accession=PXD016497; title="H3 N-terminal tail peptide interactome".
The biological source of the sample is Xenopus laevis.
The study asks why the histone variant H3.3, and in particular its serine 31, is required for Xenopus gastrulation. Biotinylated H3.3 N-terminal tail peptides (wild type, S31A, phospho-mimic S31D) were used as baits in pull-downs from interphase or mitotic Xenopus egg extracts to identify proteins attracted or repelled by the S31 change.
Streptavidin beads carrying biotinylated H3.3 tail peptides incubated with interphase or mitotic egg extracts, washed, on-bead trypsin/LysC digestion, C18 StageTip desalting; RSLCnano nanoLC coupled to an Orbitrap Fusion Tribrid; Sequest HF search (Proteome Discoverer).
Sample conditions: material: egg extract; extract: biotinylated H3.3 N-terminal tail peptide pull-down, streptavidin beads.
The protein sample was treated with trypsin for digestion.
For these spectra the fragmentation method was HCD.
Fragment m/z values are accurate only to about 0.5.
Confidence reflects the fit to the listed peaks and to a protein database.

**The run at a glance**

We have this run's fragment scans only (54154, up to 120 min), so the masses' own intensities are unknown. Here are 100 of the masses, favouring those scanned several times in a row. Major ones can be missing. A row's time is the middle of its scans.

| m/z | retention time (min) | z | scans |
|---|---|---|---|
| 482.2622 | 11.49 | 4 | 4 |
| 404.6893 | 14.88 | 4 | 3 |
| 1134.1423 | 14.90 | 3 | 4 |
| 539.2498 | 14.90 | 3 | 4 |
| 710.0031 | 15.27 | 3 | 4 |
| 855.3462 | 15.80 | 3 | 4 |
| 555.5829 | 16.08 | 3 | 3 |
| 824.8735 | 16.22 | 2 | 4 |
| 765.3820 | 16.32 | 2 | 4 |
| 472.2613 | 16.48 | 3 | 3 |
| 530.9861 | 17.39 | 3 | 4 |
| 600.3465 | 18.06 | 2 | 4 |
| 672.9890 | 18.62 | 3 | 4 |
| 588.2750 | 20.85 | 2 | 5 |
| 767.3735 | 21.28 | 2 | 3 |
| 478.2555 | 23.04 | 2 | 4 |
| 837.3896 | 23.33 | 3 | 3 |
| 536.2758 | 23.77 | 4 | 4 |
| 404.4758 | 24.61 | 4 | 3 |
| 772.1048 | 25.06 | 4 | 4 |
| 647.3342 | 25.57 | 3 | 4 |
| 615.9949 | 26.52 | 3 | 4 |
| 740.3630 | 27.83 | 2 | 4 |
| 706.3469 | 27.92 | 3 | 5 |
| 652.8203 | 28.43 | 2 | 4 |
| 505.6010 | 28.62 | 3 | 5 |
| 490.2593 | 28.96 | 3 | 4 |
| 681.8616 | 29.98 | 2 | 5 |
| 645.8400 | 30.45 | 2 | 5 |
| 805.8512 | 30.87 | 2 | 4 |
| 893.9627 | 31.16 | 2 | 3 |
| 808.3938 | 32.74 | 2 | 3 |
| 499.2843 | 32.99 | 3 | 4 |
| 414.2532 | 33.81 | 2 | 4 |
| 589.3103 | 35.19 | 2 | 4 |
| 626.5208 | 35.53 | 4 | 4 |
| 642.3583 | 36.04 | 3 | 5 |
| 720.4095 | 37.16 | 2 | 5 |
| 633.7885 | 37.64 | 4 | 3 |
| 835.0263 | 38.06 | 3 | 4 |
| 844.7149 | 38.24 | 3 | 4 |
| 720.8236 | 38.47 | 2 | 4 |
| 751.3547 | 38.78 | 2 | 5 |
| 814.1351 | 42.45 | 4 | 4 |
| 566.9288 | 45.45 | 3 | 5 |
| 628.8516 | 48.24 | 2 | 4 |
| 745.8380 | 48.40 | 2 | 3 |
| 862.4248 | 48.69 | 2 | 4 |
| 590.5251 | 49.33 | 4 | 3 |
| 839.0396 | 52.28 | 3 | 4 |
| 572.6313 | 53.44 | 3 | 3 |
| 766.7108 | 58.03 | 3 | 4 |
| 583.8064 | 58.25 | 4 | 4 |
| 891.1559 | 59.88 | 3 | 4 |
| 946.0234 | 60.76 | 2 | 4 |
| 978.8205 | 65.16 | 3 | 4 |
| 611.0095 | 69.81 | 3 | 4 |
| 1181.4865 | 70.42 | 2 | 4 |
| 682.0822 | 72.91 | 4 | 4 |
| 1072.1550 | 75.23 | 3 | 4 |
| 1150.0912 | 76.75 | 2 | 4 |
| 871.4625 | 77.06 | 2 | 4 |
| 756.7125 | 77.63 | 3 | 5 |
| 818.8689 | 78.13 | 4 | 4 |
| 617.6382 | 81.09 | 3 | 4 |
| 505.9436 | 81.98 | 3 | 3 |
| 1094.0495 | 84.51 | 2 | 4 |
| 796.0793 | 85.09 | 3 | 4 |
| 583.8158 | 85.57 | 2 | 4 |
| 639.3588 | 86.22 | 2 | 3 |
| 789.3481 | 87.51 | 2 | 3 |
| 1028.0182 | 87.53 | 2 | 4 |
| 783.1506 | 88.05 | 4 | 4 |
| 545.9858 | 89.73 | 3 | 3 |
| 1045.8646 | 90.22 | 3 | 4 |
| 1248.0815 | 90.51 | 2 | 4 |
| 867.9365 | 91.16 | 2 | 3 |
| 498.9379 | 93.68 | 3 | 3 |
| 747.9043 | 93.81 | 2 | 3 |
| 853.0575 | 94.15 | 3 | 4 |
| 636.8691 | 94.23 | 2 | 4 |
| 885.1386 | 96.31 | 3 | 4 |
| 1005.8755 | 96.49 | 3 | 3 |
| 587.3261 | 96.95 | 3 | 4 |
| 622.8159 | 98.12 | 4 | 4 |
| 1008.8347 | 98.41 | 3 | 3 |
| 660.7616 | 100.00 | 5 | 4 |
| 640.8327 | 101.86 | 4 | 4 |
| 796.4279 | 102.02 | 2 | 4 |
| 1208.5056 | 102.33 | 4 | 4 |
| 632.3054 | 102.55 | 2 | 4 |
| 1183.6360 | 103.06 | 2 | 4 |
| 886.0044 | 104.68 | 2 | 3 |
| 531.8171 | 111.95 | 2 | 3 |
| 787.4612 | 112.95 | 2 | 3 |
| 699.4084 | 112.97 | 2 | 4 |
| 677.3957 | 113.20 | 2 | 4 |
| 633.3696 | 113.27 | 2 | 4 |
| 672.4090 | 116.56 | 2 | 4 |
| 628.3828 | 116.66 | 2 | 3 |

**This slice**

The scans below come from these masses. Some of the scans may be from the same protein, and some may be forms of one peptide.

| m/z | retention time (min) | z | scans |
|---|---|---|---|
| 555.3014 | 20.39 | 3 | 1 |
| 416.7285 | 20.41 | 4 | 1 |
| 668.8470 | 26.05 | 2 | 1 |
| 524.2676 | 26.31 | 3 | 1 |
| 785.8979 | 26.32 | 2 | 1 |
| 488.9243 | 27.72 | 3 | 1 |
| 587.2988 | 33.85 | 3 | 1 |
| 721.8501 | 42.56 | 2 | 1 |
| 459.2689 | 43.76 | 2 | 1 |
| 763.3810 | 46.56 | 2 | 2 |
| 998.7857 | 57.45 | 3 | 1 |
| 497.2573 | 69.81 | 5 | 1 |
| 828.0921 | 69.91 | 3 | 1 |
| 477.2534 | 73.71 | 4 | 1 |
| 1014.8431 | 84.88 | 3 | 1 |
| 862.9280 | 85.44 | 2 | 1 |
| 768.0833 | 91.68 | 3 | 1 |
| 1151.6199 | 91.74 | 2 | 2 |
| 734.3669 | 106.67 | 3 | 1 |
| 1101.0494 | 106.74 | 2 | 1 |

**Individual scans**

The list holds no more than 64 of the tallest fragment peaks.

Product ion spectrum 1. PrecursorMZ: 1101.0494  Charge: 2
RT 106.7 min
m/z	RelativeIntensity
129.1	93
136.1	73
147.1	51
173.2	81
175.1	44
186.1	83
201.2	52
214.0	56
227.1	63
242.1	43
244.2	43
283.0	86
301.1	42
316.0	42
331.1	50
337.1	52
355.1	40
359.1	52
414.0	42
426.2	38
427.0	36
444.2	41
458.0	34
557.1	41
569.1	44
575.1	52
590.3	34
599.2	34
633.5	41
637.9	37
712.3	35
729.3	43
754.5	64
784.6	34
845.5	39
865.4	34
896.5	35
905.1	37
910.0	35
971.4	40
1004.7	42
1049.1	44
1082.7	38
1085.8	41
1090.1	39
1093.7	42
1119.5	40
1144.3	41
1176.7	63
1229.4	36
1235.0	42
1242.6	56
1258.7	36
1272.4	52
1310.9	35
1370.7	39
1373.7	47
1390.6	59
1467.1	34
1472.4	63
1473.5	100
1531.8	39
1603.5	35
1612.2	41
Suggested sequence: NVSMIALSIDSVEDHLGWSK, probability 90%
Matched peaks: y1-H2O 129.1, y1 147.1, a2 186.1, b2 214.0, b3-H2O 283.0, b3 301.1, b4-H2O 414.0, y5 590.3, b6-NH3 599.2, b7 729.3, y8 971.4, y11 1272.4, y13 1472.4

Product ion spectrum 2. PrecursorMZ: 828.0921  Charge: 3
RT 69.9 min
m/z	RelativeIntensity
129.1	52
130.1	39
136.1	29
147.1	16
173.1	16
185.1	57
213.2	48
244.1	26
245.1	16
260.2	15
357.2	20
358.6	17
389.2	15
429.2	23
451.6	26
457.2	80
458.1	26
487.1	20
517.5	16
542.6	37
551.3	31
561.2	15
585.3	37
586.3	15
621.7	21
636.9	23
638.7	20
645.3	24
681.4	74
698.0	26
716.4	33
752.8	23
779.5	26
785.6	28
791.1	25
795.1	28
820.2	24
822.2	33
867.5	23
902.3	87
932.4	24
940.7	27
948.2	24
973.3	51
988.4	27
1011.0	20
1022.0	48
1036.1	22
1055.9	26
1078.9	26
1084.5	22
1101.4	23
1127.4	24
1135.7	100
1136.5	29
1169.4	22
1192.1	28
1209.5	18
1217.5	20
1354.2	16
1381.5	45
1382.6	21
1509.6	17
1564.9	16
Suggested sequence: VLIDVREYFMDQAGEMKPGRK, probability 99%
Matched peaks: y1-H2O 129.1, imm. Y 136.1, y1 147.1, a2 185.1, b2 213.2, y6++ 358.6, y8++ 451.6, y4 457.2, y4 isotope 458.1, y9++ 487.1, y10++ 551.3, y5 585.3, y5 isotope 586.3, y17+++ 681.4, y6 716.4, b20+++ 779.5, b13++ 791.1, y20+++ 795.1, parent-H2O+++ 822.2, y8 902.3, y9 973.3, b8 988.4, y18++ 1078.9, y10-NH3 1084.5, y10 1101.4, y19++ or b9 1135.7, y20++ 1192.1, b11 1381.5, b11 isotope 1382.6, b12 1509.6

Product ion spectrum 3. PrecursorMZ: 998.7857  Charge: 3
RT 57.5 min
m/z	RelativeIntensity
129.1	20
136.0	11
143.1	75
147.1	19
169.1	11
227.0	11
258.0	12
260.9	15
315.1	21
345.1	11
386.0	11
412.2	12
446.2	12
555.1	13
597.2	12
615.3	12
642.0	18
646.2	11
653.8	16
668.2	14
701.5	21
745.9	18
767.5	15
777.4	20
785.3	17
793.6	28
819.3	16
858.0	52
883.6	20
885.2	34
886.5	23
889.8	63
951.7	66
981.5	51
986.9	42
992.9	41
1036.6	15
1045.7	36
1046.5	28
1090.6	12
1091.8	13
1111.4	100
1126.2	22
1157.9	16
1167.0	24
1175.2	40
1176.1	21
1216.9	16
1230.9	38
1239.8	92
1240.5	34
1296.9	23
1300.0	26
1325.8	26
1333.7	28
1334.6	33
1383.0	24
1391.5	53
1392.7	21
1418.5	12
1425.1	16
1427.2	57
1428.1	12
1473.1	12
Suggested sequence: AAADGMEQMEMDESRGGTGLRQYYLSK, probability 99%
Matched peaks: y1-H2O 129.1, imm. Y 136.0, b2 143.1, y1 147.1, b5 386.0, b7 646.2, y14++ 793.6, y15++ 858.0, y23+++ 889.8, y25+++ 951.7, y17++ 981.5, parent-H2O+++ 992.9, y18-H2O++ 1036.6, y18++ 1045.7, y19++ 1111.4, y20++ 1175.2, y21++ 1239.8, y12-NH3 1325.8, y23++ 1333.7, y24++ 1391.5, b26++ 1425.1

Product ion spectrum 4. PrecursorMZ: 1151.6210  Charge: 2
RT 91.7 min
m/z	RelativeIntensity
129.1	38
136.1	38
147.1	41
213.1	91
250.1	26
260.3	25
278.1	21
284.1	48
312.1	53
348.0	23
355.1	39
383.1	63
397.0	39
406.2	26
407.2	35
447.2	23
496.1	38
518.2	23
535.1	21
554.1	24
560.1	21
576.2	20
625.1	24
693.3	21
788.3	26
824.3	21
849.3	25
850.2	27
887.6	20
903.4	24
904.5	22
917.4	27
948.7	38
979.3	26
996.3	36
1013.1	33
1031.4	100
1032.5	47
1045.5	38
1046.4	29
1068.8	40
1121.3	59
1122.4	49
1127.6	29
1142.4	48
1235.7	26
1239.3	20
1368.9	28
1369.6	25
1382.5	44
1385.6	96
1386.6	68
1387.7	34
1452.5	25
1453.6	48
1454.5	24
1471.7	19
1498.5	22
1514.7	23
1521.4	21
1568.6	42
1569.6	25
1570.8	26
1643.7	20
Suggested sequence: VLVALYEEPEKPNNALDFLK, probability 99%
Matched peaks: imm. Y 136.1, y1 147.1, b2 213.1, y2 260.3, a3 284.1, b3 312.1, a4 355.1, b4 383.1, y3 407.2, y12++ 693.3, b7 788.3, b8 917.4, b17++ 948.7, y17++ or b9-H2O 996.3, y9 1031.4, y9 isotope 1032.5, y18++ 1045.5, parent-H2O++ 1142.4, y12 1385.6, y12 isotope 1386.6, y13 1514.7, y14 1643.7

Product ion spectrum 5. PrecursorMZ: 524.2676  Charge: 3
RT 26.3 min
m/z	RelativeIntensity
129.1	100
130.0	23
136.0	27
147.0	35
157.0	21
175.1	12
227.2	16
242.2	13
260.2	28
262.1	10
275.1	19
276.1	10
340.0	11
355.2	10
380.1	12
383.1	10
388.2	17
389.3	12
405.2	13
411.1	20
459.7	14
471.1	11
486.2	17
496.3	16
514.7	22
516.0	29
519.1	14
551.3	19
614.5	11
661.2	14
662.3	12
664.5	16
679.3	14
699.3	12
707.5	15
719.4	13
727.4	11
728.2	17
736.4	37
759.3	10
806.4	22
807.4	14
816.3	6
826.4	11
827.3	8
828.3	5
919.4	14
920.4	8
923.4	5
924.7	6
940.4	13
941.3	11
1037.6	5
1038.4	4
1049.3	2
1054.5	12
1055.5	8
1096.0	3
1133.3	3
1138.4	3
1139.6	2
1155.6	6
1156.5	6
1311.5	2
Suggested sequence: VGSGDTNNFQYLKK, probability 99%
Matched peaks: a2 or y1-H2O 129.1, imm. Y 136.0, y1 147.0, b2 157.0, y2 275.1, y3 388.2, y7++ 471.1, y4 551.3, y11++ 664.5, y5 679.3, y13-H2O++ 727.4, y13++ 736.4, y6 826.4, y7-NH3 923.4, y7 940.4, y8-NH3 1037.6, y8-NH3 isotope 1038.4, y8 1054.5, y8 isotope 1055.5, y9-NH3 1138.4, y9-NH3 isotope 1139.6, y9 1155.6, y9 isotope 1156.5

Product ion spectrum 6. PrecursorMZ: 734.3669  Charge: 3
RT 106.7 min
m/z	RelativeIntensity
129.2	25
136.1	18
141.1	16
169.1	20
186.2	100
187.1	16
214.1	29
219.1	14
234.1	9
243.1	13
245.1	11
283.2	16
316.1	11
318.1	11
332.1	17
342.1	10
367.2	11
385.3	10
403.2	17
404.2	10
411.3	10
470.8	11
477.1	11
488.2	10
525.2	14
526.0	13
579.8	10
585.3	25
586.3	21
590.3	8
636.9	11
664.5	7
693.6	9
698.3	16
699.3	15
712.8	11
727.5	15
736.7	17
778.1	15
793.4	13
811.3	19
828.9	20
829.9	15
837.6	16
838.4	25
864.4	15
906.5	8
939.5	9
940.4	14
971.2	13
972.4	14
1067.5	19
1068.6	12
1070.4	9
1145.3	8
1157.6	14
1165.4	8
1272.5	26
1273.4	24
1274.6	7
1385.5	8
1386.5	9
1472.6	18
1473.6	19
The same neutral mass as scan 1, in a different charge state and at about the same time. The peaks in common include scan 1's b2, y5, y11 and y13.
Suggested sequence: NVSMIALSIDSVEDHLGWSK, probability 99%
Matched peaks: a2 186.2, b2 214.1, y2 234.1, b3-H2O 283.2, y3-NH3 403.2, y4 477.1, y5 590.3, y11++ 636.9, y12++ 693.6, y6 727.5, y13++ 736.7, y14++ 793.4, y15++ 828.9, y9 1070.4, y10 1157.6, y11 1272.5, y11 isotope 1273.4, y12 1385.5, y12 isotope 1386.5, y13 1472.6, y13 isotope 1473.6

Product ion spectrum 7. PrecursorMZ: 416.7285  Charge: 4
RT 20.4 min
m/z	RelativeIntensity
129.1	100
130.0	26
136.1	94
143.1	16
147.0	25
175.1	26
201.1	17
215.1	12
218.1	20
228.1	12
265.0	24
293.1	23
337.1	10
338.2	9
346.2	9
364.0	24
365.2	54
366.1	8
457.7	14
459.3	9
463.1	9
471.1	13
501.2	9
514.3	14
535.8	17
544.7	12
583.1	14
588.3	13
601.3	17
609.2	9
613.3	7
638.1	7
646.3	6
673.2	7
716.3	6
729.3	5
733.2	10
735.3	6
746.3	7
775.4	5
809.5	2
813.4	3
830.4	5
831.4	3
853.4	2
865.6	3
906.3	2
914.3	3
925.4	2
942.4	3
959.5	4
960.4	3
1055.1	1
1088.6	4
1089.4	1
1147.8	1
Suggested sequence: YEAVLEENKELKAK, probability 99%
Matched peaks: y1-H2O 129.1, imm. Y 136.1, y1 147.0, y2-NH3 201.1, y2 218.1, a2 265.0, b2 293.1, y3 346.2, b3 364.0, y4 459.3, b4 463.1, y9-H2O++ 535.8, y9++ 544.7, y5 588.3, y10++ 601.3, y6 716.3, y7-NH3 813.4, y7 830.4, y7 isotope 831.4, y8-NH3 942.4, y8 959.5, y8 isotope 960.4, y9 1088.6, y9 isotope 1089.4

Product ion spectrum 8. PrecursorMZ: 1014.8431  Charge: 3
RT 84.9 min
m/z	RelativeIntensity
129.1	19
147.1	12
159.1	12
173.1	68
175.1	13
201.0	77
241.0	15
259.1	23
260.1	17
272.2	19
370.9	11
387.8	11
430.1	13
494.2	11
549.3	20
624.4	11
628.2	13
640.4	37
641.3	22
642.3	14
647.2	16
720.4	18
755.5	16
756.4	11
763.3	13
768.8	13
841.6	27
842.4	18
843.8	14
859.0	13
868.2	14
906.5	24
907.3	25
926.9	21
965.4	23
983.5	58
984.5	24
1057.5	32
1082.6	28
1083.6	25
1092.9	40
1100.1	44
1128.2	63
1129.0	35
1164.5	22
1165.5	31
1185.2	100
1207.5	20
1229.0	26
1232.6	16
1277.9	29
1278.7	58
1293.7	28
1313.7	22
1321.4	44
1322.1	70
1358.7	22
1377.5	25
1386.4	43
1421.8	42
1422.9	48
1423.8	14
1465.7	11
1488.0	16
Suggested sequence: SLAESWNAAFLESTAKENQTTVDVFKR, probability 99%
Matched peaks: imm. W 159.1, a2 173.1, y1 175.1, b2 201.0, b3 272.2, y4 549.3, y6 763.3, y13++ 768.8, y16++ 926.9, y8 965.4, y17++ 983.5, y18++ 1057.5, y19++ 1092.9, y20++ 1128.2, y21++ 1185.2, y10 1207.5, y23++ 1322.1, y24++ 1386.4, y25++ 1421.8

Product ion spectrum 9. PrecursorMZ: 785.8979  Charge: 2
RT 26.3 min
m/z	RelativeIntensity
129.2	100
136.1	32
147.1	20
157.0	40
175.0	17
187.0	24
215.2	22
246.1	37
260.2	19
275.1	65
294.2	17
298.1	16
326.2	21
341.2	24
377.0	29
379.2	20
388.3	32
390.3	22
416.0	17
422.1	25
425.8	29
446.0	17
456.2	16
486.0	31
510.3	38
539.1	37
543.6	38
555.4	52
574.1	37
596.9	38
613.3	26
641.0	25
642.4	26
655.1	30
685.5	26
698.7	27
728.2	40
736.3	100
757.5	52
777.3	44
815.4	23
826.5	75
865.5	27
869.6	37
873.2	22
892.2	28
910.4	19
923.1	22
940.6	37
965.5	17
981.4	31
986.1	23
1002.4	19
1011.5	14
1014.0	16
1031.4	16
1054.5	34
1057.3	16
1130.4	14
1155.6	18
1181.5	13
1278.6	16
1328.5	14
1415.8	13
The same neutral mass as scan 5, at another charge and at about the same time. The peaks in common include scan 5's y1, y2, y3, y6, y7, y8, y9 and y13++.
Suggested sequence: VGSGDTNNFQYLKK, probability 99%
Matched peaks: a2 or y1-H2O 129.2, imm. Y 136.1, y1 147.1, b2 157.0, y2 275.1, y3 388.3, b5 416.0, b7-H2O 613.3, y13++ 736.3, y6 826.5, b9 892.2, y7 940.6, b10-H2O 1002.4, y8 1054.5, y9 1155.6, b12-H2O 1278.6

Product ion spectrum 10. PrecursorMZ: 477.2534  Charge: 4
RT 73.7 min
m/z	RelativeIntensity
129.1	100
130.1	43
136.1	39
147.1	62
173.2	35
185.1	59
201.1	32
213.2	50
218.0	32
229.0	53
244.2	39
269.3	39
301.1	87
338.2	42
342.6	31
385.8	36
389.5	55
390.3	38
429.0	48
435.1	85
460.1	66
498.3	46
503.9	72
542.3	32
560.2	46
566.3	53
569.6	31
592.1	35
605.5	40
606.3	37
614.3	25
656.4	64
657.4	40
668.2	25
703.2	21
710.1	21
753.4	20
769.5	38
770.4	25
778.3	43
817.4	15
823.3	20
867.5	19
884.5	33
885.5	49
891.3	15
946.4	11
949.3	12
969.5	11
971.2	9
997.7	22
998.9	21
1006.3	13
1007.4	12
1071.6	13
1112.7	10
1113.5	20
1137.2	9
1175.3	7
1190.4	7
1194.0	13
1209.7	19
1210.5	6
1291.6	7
Suggested sequence: MPSLHMPDIDLNLKGPK, probability 50%; alternatively MPSLHMPDLDLNLKGPK, probability 50%
Matched peaks for the first candidate: y1-H2O 129.1, y1 147.1, a2 201.1, b2 229.0, y2 244.2, y3 301.1, b4 or y4 429.0, y5 542.3, y15+++ or b10-H2O++ 560.2, b5 566.3, b10++ 569.6, y11++ 605.5, y6 656.4, y7 769.5, y7 isotope 770.4, b15-H2O++ or b15-NH3++ 823.3, y8-NH3 867.5, y8 884.5, b8-H2O 891.3, y9 997.7, y10 1112.7, y11 1209.7, y11 isotope 1210.5

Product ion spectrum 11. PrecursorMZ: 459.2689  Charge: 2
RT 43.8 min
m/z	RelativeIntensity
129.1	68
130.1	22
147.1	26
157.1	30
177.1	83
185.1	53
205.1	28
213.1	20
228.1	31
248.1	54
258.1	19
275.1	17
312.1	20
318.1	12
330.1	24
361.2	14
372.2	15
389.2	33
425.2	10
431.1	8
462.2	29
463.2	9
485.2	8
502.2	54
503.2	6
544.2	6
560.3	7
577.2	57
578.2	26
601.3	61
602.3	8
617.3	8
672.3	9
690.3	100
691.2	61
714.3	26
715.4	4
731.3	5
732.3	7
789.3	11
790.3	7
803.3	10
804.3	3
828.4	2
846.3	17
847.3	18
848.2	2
Suggested sequence: AGVLDTITK, probability 99%
Matched peaks: b2 or y1-H2O 129.1, y1 147.1, b3 228.1, y2 248.1, y3 361.2, y4 462.2, y4 isotope 463.2, y5-NH3 560.3, y5 577.2, y5 isotope 578.2, y6-H2O 672.3, y6 690.3, y7 789.3, y7 isotope 790.3, y8-H2O 828.4, y8 846.3

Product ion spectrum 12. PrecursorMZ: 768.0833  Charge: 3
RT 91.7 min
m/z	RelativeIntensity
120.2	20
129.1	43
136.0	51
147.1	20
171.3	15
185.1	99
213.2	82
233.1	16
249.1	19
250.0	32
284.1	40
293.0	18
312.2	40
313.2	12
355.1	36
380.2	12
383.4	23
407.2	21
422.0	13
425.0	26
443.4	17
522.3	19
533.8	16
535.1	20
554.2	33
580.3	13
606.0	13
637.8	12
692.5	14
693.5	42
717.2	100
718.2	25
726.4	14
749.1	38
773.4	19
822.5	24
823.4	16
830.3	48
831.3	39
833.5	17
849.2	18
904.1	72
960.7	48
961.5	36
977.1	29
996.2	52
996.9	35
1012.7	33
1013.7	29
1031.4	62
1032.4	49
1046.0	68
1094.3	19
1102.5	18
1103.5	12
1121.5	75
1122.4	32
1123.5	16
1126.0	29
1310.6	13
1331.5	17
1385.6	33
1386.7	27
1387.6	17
Same neutral mass as scan 4, in a different charge state and at about the same time. The peaks in common include scan 4's b3, b4, y1, y3, y9, y12, y12++ and y18++.
Suggested sequence: VLVALYEEPEKPNNALDFLK, probability 99%
Matched peaks: imm. F 120.2, y1-H2O 129.1, imm. Y 136.0, y1 147.1, a2 185.1, b2 213.2, a3 284.1, b3 312.2, b4 383.4, y3 407.2, y4 522.3, y10++ 580.3, y12++ 693.5, y14++ 822.5, y15++ 904.1, y16++ 960.7, y17++ 996.2, y9 1031.4, y9 isotope 1032.4, y18++ 1046.0, y19++ 1102.5, y12 1385.6, y12 isotope 1386.7

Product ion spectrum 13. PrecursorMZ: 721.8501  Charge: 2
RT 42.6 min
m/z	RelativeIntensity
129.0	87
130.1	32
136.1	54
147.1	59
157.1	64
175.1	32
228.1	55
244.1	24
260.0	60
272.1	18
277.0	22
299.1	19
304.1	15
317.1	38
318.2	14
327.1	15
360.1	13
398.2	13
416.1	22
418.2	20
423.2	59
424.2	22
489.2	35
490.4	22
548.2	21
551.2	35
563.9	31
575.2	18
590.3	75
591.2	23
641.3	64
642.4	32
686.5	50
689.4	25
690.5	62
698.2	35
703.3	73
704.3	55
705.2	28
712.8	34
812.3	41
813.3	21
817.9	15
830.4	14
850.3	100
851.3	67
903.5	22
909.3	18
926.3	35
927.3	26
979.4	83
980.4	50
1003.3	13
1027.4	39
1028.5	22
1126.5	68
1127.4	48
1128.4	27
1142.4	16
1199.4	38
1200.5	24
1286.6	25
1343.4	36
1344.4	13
Against scan 5, the neutral mass is about 128.10 Da lighter. Shared peaks include scan 5's b2 and y1. Shifted by that mass: that scan's y3 to 260.0 (y2 here), y4 to 423.2 (y3 here), y5 to 551.2 (y4 here), y6 to 698.2 (y5 here), y7 to 812.3 (y6 here).
Suggested sequence: VGSGDTNNFQYLK, probability 99%
Matched peaks: a2 or y1-H2O 129.0, imm. Y 136.1, y1 147.1, b2 157.1, b3 244.1, y2 260.0, b5-H2O 398.2, b5 416.1, y3 423.2, y3 isotope 424.2, y4 551.2, y5 698.2, parent-H2O++ 712.8, y6 812.3, y6 isotope 813.3, y7-NH3 909.3, y7 926.3, y7 isotope 927.3, b10-NH3 1003.3, y8 1027.4, y8 isotope 1028.5, y9 1142.4, y10 1199.4, y10 isotope 1200.5, y11 1286.6, y12 1343.4, y12 isotope 1344.4

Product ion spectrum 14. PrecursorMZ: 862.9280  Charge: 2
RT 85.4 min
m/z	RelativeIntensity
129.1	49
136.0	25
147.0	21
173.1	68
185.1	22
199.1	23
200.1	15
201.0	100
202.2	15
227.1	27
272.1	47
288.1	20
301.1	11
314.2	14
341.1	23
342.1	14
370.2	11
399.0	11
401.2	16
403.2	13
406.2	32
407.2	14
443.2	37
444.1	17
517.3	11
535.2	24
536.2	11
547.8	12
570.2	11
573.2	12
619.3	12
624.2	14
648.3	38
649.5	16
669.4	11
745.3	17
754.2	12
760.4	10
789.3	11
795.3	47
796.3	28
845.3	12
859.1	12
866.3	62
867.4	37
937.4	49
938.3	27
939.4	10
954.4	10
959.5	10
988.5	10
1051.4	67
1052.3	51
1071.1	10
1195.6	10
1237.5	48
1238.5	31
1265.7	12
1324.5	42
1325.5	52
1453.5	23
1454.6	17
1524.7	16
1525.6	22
Suggested sequence: SLAESWNAAFLESTAK, probability 99%
Matched peaks: y1-H2O 129.1, y1 147.0, a2 173.1, b2 201.0, b3 272.1, y3-H2O 301.1, b4 401.2, y4 406.2, y10-H2O++ or y5-H2O 517.3, y5 535.2, y5 isotope 536.2, y11++ 619.3, y6 648.3, y6 isotope 649.5, y7 795.3, y7 isotope 796.3, y8 866.3, y8 isotope 867.4, y9 937.4, y9 isotope 938.3, y10 1051.4, y10 isotope 1052.3, y11 1237.5, y11 isotope 1238.5, y12 1324.5, y13 1453.5, y13 isotope 1454.6, y14 1524.7

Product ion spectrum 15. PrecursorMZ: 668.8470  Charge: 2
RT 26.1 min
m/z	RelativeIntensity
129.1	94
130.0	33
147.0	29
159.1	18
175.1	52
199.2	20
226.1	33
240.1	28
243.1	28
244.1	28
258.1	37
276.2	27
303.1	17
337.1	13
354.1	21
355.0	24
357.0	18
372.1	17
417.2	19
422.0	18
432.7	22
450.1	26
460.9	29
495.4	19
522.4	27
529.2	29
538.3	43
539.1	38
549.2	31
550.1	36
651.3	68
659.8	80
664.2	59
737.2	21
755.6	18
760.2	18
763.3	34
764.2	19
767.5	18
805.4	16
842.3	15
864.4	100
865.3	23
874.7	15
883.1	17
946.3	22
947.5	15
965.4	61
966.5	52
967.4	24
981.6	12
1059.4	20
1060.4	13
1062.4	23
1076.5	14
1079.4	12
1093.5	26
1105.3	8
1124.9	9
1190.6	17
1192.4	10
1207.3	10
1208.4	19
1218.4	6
Relative to scan 8, this peptide measures about 1705.83 Da lighter. The peaks in common include scan 8's y1, y4, y6, y8 and y10.
Suggested sequence: ENQTTVDVFKR, probability 99%
Matched peaks: y1 175.1, b2-H2O 226.1, b2 244.1, y2 303.1, b3-H2O 354.1, b3-NH3 355.0, b3 372.1, y7++ 432.7, y3 450.1, y4 549.2, parent-H2O++ 659.8, y5 664.2, y6 763.3, y6 isotope 764.2, y7 864.4, y7 isotope 865.3, y8 965.4, y9-NH3 1076.5, y9 1093.5, y10-NH3 1190.6, y10 1207.3

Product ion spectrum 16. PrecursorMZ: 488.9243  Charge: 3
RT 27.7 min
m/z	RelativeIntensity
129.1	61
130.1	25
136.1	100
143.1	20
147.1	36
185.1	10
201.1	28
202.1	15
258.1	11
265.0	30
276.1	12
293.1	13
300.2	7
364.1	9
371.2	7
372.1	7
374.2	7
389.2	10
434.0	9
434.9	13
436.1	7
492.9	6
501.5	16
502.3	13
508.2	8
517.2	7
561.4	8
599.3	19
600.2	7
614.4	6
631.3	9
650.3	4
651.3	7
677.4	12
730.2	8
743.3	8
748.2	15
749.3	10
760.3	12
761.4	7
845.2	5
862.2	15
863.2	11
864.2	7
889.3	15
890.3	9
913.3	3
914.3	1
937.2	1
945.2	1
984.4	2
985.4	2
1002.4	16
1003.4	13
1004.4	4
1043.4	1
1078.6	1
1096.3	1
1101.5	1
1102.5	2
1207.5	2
Relative to scan 7, the neutral mass is about 199.13 Da lighter. Shared peaks include that scan's b2, b3 and y1. Moved by the same mass: that scan's y5 to 389.2 (y3 here), y6 to 517.2 (y4 here), y7 to 631.3 (y5 here), y8 to 760.3 (y6 here), y9 to 889.3 (y7 here).
Suggested sequence: YEAVLEENKELK, probability 99%
Matched peaks: y1-H2O 129.1, imm. Y 136.1, y1 147.1, a2 265.0, b2 293.1, b3 364.1, y3-H2O 371.2, y3 389.2, y11+++ 434.9, y8-H2O++ 492.9, y8++ 501.5, y4 517.2, y5-NH3 614.4, y5 631.3, y6-NH3 743.3, y6 760.3, y6 isotope 761.4, y7 889.3, y7 isotope 890.3, y8 1002.4, y9 1101.5

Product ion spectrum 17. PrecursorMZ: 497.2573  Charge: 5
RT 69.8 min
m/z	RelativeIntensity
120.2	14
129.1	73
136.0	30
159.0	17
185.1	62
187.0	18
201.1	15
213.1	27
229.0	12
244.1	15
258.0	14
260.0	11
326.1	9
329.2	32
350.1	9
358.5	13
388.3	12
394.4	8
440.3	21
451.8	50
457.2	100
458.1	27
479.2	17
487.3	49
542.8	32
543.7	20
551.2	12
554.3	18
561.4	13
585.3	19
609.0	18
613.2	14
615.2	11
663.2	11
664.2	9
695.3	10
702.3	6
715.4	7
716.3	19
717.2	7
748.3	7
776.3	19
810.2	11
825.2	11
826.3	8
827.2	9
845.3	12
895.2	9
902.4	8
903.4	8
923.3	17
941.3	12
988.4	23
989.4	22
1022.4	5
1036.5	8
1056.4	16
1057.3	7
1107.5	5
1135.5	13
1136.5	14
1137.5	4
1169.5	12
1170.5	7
The same neutral mass as scan 2, at another charge and at about the same time. The peaks in common include scan 2's b8, y4, y5, y6, y8, y8++, y9++ and y10++.
Suggested sequence: VLIDVREYFMDQAGEMKPGRK, probability 99%
Matched peaks: y1-H2O 129.1, imm. Y 136.0, a2 185.1, b2 213.1, y4++ 229.0, b3 326.1, y8++ 451.8, y4 457.2, y4 isotope 458.1, y9++ 487.3, y10++ 551.2, y5 585.3, y11++ 609.0, y6 716.3, y6 isotope 717.2, y13++ 748.3, y7 845.3, y8 902.4, b8 988.4, a9 1107.5, b9 or y19++ 1135.5

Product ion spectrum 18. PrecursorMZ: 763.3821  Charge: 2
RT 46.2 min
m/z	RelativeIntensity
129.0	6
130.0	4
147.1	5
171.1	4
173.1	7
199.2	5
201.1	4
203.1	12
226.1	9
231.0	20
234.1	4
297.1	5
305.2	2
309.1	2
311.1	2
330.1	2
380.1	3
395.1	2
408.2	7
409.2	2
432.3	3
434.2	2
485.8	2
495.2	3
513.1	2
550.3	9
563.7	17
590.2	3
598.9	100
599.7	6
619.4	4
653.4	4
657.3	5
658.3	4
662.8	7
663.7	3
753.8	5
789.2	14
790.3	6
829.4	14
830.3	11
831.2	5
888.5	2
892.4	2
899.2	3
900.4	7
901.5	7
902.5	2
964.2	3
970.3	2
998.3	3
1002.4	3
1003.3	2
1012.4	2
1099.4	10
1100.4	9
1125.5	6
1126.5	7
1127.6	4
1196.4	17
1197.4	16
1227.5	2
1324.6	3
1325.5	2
Suggested sequence: VMVPPNVPEEEASK, probability 99%
Matched peaks: y1-H2O 129.0, y1 147.1, a2 203.1, b2 231.0, y2 234.1, y3 305.2, b3 330.1, y7++ 395.1, y4 434.2, y10++ 550.3, y11++ 598.9, y7 789.2, y7 isotope 790.3, y9 1002.4, y10 1099.4, y10 isotope 1100.4, y11 1196.4, y11 isotope 1197.4

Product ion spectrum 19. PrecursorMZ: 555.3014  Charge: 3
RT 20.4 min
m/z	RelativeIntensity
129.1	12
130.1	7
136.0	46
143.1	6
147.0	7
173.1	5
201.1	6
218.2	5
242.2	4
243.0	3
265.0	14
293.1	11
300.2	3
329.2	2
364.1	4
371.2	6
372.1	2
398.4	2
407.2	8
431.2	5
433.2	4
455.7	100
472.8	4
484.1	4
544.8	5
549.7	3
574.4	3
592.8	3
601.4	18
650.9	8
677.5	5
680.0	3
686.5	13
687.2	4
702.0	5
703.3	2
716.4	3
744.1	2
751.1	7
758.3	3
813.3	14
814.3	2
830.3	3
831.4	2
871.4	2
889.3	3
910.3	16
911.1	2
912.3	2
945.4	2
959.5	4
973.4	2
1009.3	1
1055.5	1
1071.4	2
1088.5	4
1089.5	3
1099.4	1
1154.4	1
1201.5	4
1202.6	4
Same neutral mass as scan 7, at another charge and at about the same time. The peaks in common include scan 7's y1, y2, y6, y7, y8, y9, y9++ and y10++.
Suggested sequence: YEAVLEENKELKAK, probability 99%
Matched peaks: y1-H2O 129.1, imm. Y 136.0, y1 147.0, y2-NH3 201.1, y2 218.2, a2 265.0, b2 293.1, b3 364.1, y9++ 544.8, y10++ 601.4, y11++ or b11-H2O++ 650.9, y12++ 686.5, y6 716.4, y7-NH3 813.3, y7-NH3 isotope 814.3, y7 830.3, y7 isotope 831.4, y8 959.5, y9 1088.5, y9 isotope 1089.5, y10 1201.5

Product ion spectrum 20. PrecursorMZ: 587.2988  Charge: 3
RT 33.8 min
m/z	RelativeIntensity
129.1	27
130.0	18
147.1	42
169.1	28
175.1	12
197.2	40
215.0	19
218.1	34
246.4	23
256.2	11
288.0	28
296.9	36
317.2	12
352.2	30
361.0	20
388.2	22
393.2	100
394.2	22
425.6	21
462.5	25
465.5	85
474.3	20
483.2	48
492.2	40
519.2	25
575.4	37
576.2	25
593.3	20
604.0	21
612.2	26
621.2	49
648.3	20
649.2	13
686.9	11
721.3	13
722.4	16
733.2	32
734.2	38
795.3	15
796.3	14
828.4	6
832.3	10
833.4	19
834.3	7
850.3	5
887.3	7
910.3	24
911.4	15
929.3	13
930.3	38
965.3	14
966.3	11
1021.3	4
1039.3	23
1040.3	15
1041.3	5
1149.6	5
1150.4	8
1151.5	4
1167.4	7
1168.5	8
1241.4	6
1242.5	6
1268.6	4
Suggested sequence: RVHVTQEDFEMAVAK, probability 99%
Matched peaks: a1 or y1-H2O 129.1, y1 147.1, b3++ 197.2, y2 218.1, b2 256.2, y3 317.2, y4 388.2, b3 393.2, b3 isotope 394.2, b7++ 425.6, b4-H2O or b8-H2O++ 474.3, b8++ 483.2, b4 492.2, y5 519.2, y10-H2O++ or b5-H2O 575.4, b5 593.3, b10-H2O++ 612.2, b10++ 621.2, y6 648.3, b11++ 686.9, b6 721.3, b12++ 722.4, y7 795.3, b7-NH3 833.4, b7-NH3 isotope 834.3, b7 850.3, y8 910.3, y8 isotope 911.4, b8 965.3, b8 isotope 966.3, y9-H2O 1021.3, y9 1039.3, y9 isotope 1040.3, y10 1167.4, b10 1241.4, b10 isotope 1242.5, y11 1268.6

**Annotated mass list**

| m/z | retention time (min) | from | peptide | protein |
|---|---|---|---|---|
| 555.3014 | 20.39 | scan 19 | YEAVLEENKELKAK | mycbp.L |
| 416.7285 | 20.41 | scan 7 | YEAVLEENKELKAK | mycbp.L |
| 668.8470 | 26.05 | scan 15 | ENQTTVDVFKR | rheb.L |
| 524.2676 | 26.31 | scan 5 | VGSGDTNNFQYLKK | nans.S |
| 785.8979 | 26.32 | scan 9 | VGSGDTNNFQYLKK | nans.S |
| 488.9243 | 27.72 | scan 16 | YEAVLEENKELK | mycbp.L |
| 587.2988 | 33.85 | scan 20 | RVHVTQEDFEMAVAK | psmc5.S |
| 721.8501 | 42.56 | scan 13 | VGSGDTNNFQYLK | nans.S |
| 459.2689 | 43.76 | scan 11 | AGVLDTITK | mycbp.L |
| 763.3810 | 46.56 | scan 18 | VMVPPNVPEEEASK | prdx6.S |
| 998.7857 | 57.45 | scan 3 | AAADGMEQMEMDESRGGTGLRQYYLSK | psmc5.S |
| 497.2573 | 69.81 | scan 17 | VLIDVREYFMDQAGEMKPGRK | sub1.S |
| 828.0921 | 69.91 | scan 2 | VLIDVREYFMDQAGEMKPGRK | sub1.S |
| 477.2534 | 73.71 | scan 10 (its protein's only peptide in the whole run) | MPSLHMPDIDLNLKGPK (I or L uncertain) | ahnak.L (rests on one peptide) |
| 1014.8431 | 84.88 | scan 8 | SLAESWNAAFLESTAKENQTTVDVFKR | rheb.L |
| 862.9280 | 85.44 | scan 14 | SLAESWNAAFLESTAK | rheb.L |
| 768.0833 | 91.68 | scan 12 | VLVALYEEPEKPNNALDFLK | mycbp.L |
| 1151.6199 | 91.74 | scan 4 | VLVALYEEPEKPNNALDFLK | mycbp.L |
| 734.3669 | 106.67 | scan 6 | NVSMIALSIDSVEDHLGWSK | prdx6.S |
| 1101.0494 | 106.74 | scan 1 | NVSMIALSIDSVEDHLGWSK | prdx6.S |

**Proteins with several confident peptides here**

- Scans 1, 6 and 18: 2 peptides of Peroxiredoxin-6 (prdx6.S, Q7SYQ4). These scans cover residues 64-83 and 186-199 of its 224 residues.
- Scans 3 and 20: 2 peptides of 26S proteasome regulatory subunit 8 (psmc5.S, Q6AZU7). These scans cover residues 9-35 and 383-397 of its 414 residues.
- Scans 4, 7, 11, 12, 16 and 19: 4 peptides of c-Myc-binding protein (mycbp.L, A0A974HXW9). These scans cover residues 21-49 and 76-89 of its 103 residues.
- Scans 5, 9 and 13: 2 peptides of N-acetylneuraminate-9-phosphate synthase (nans.S, Q6IRP2). These scans cover residues 132-145 of its 359 residues.
- Scans 8, 14 and 15: 3 peptides of GTP-binding protein Rheb (rheb.L, Q7ZYE5). These scans cover residues 136-162 of its 184 residues.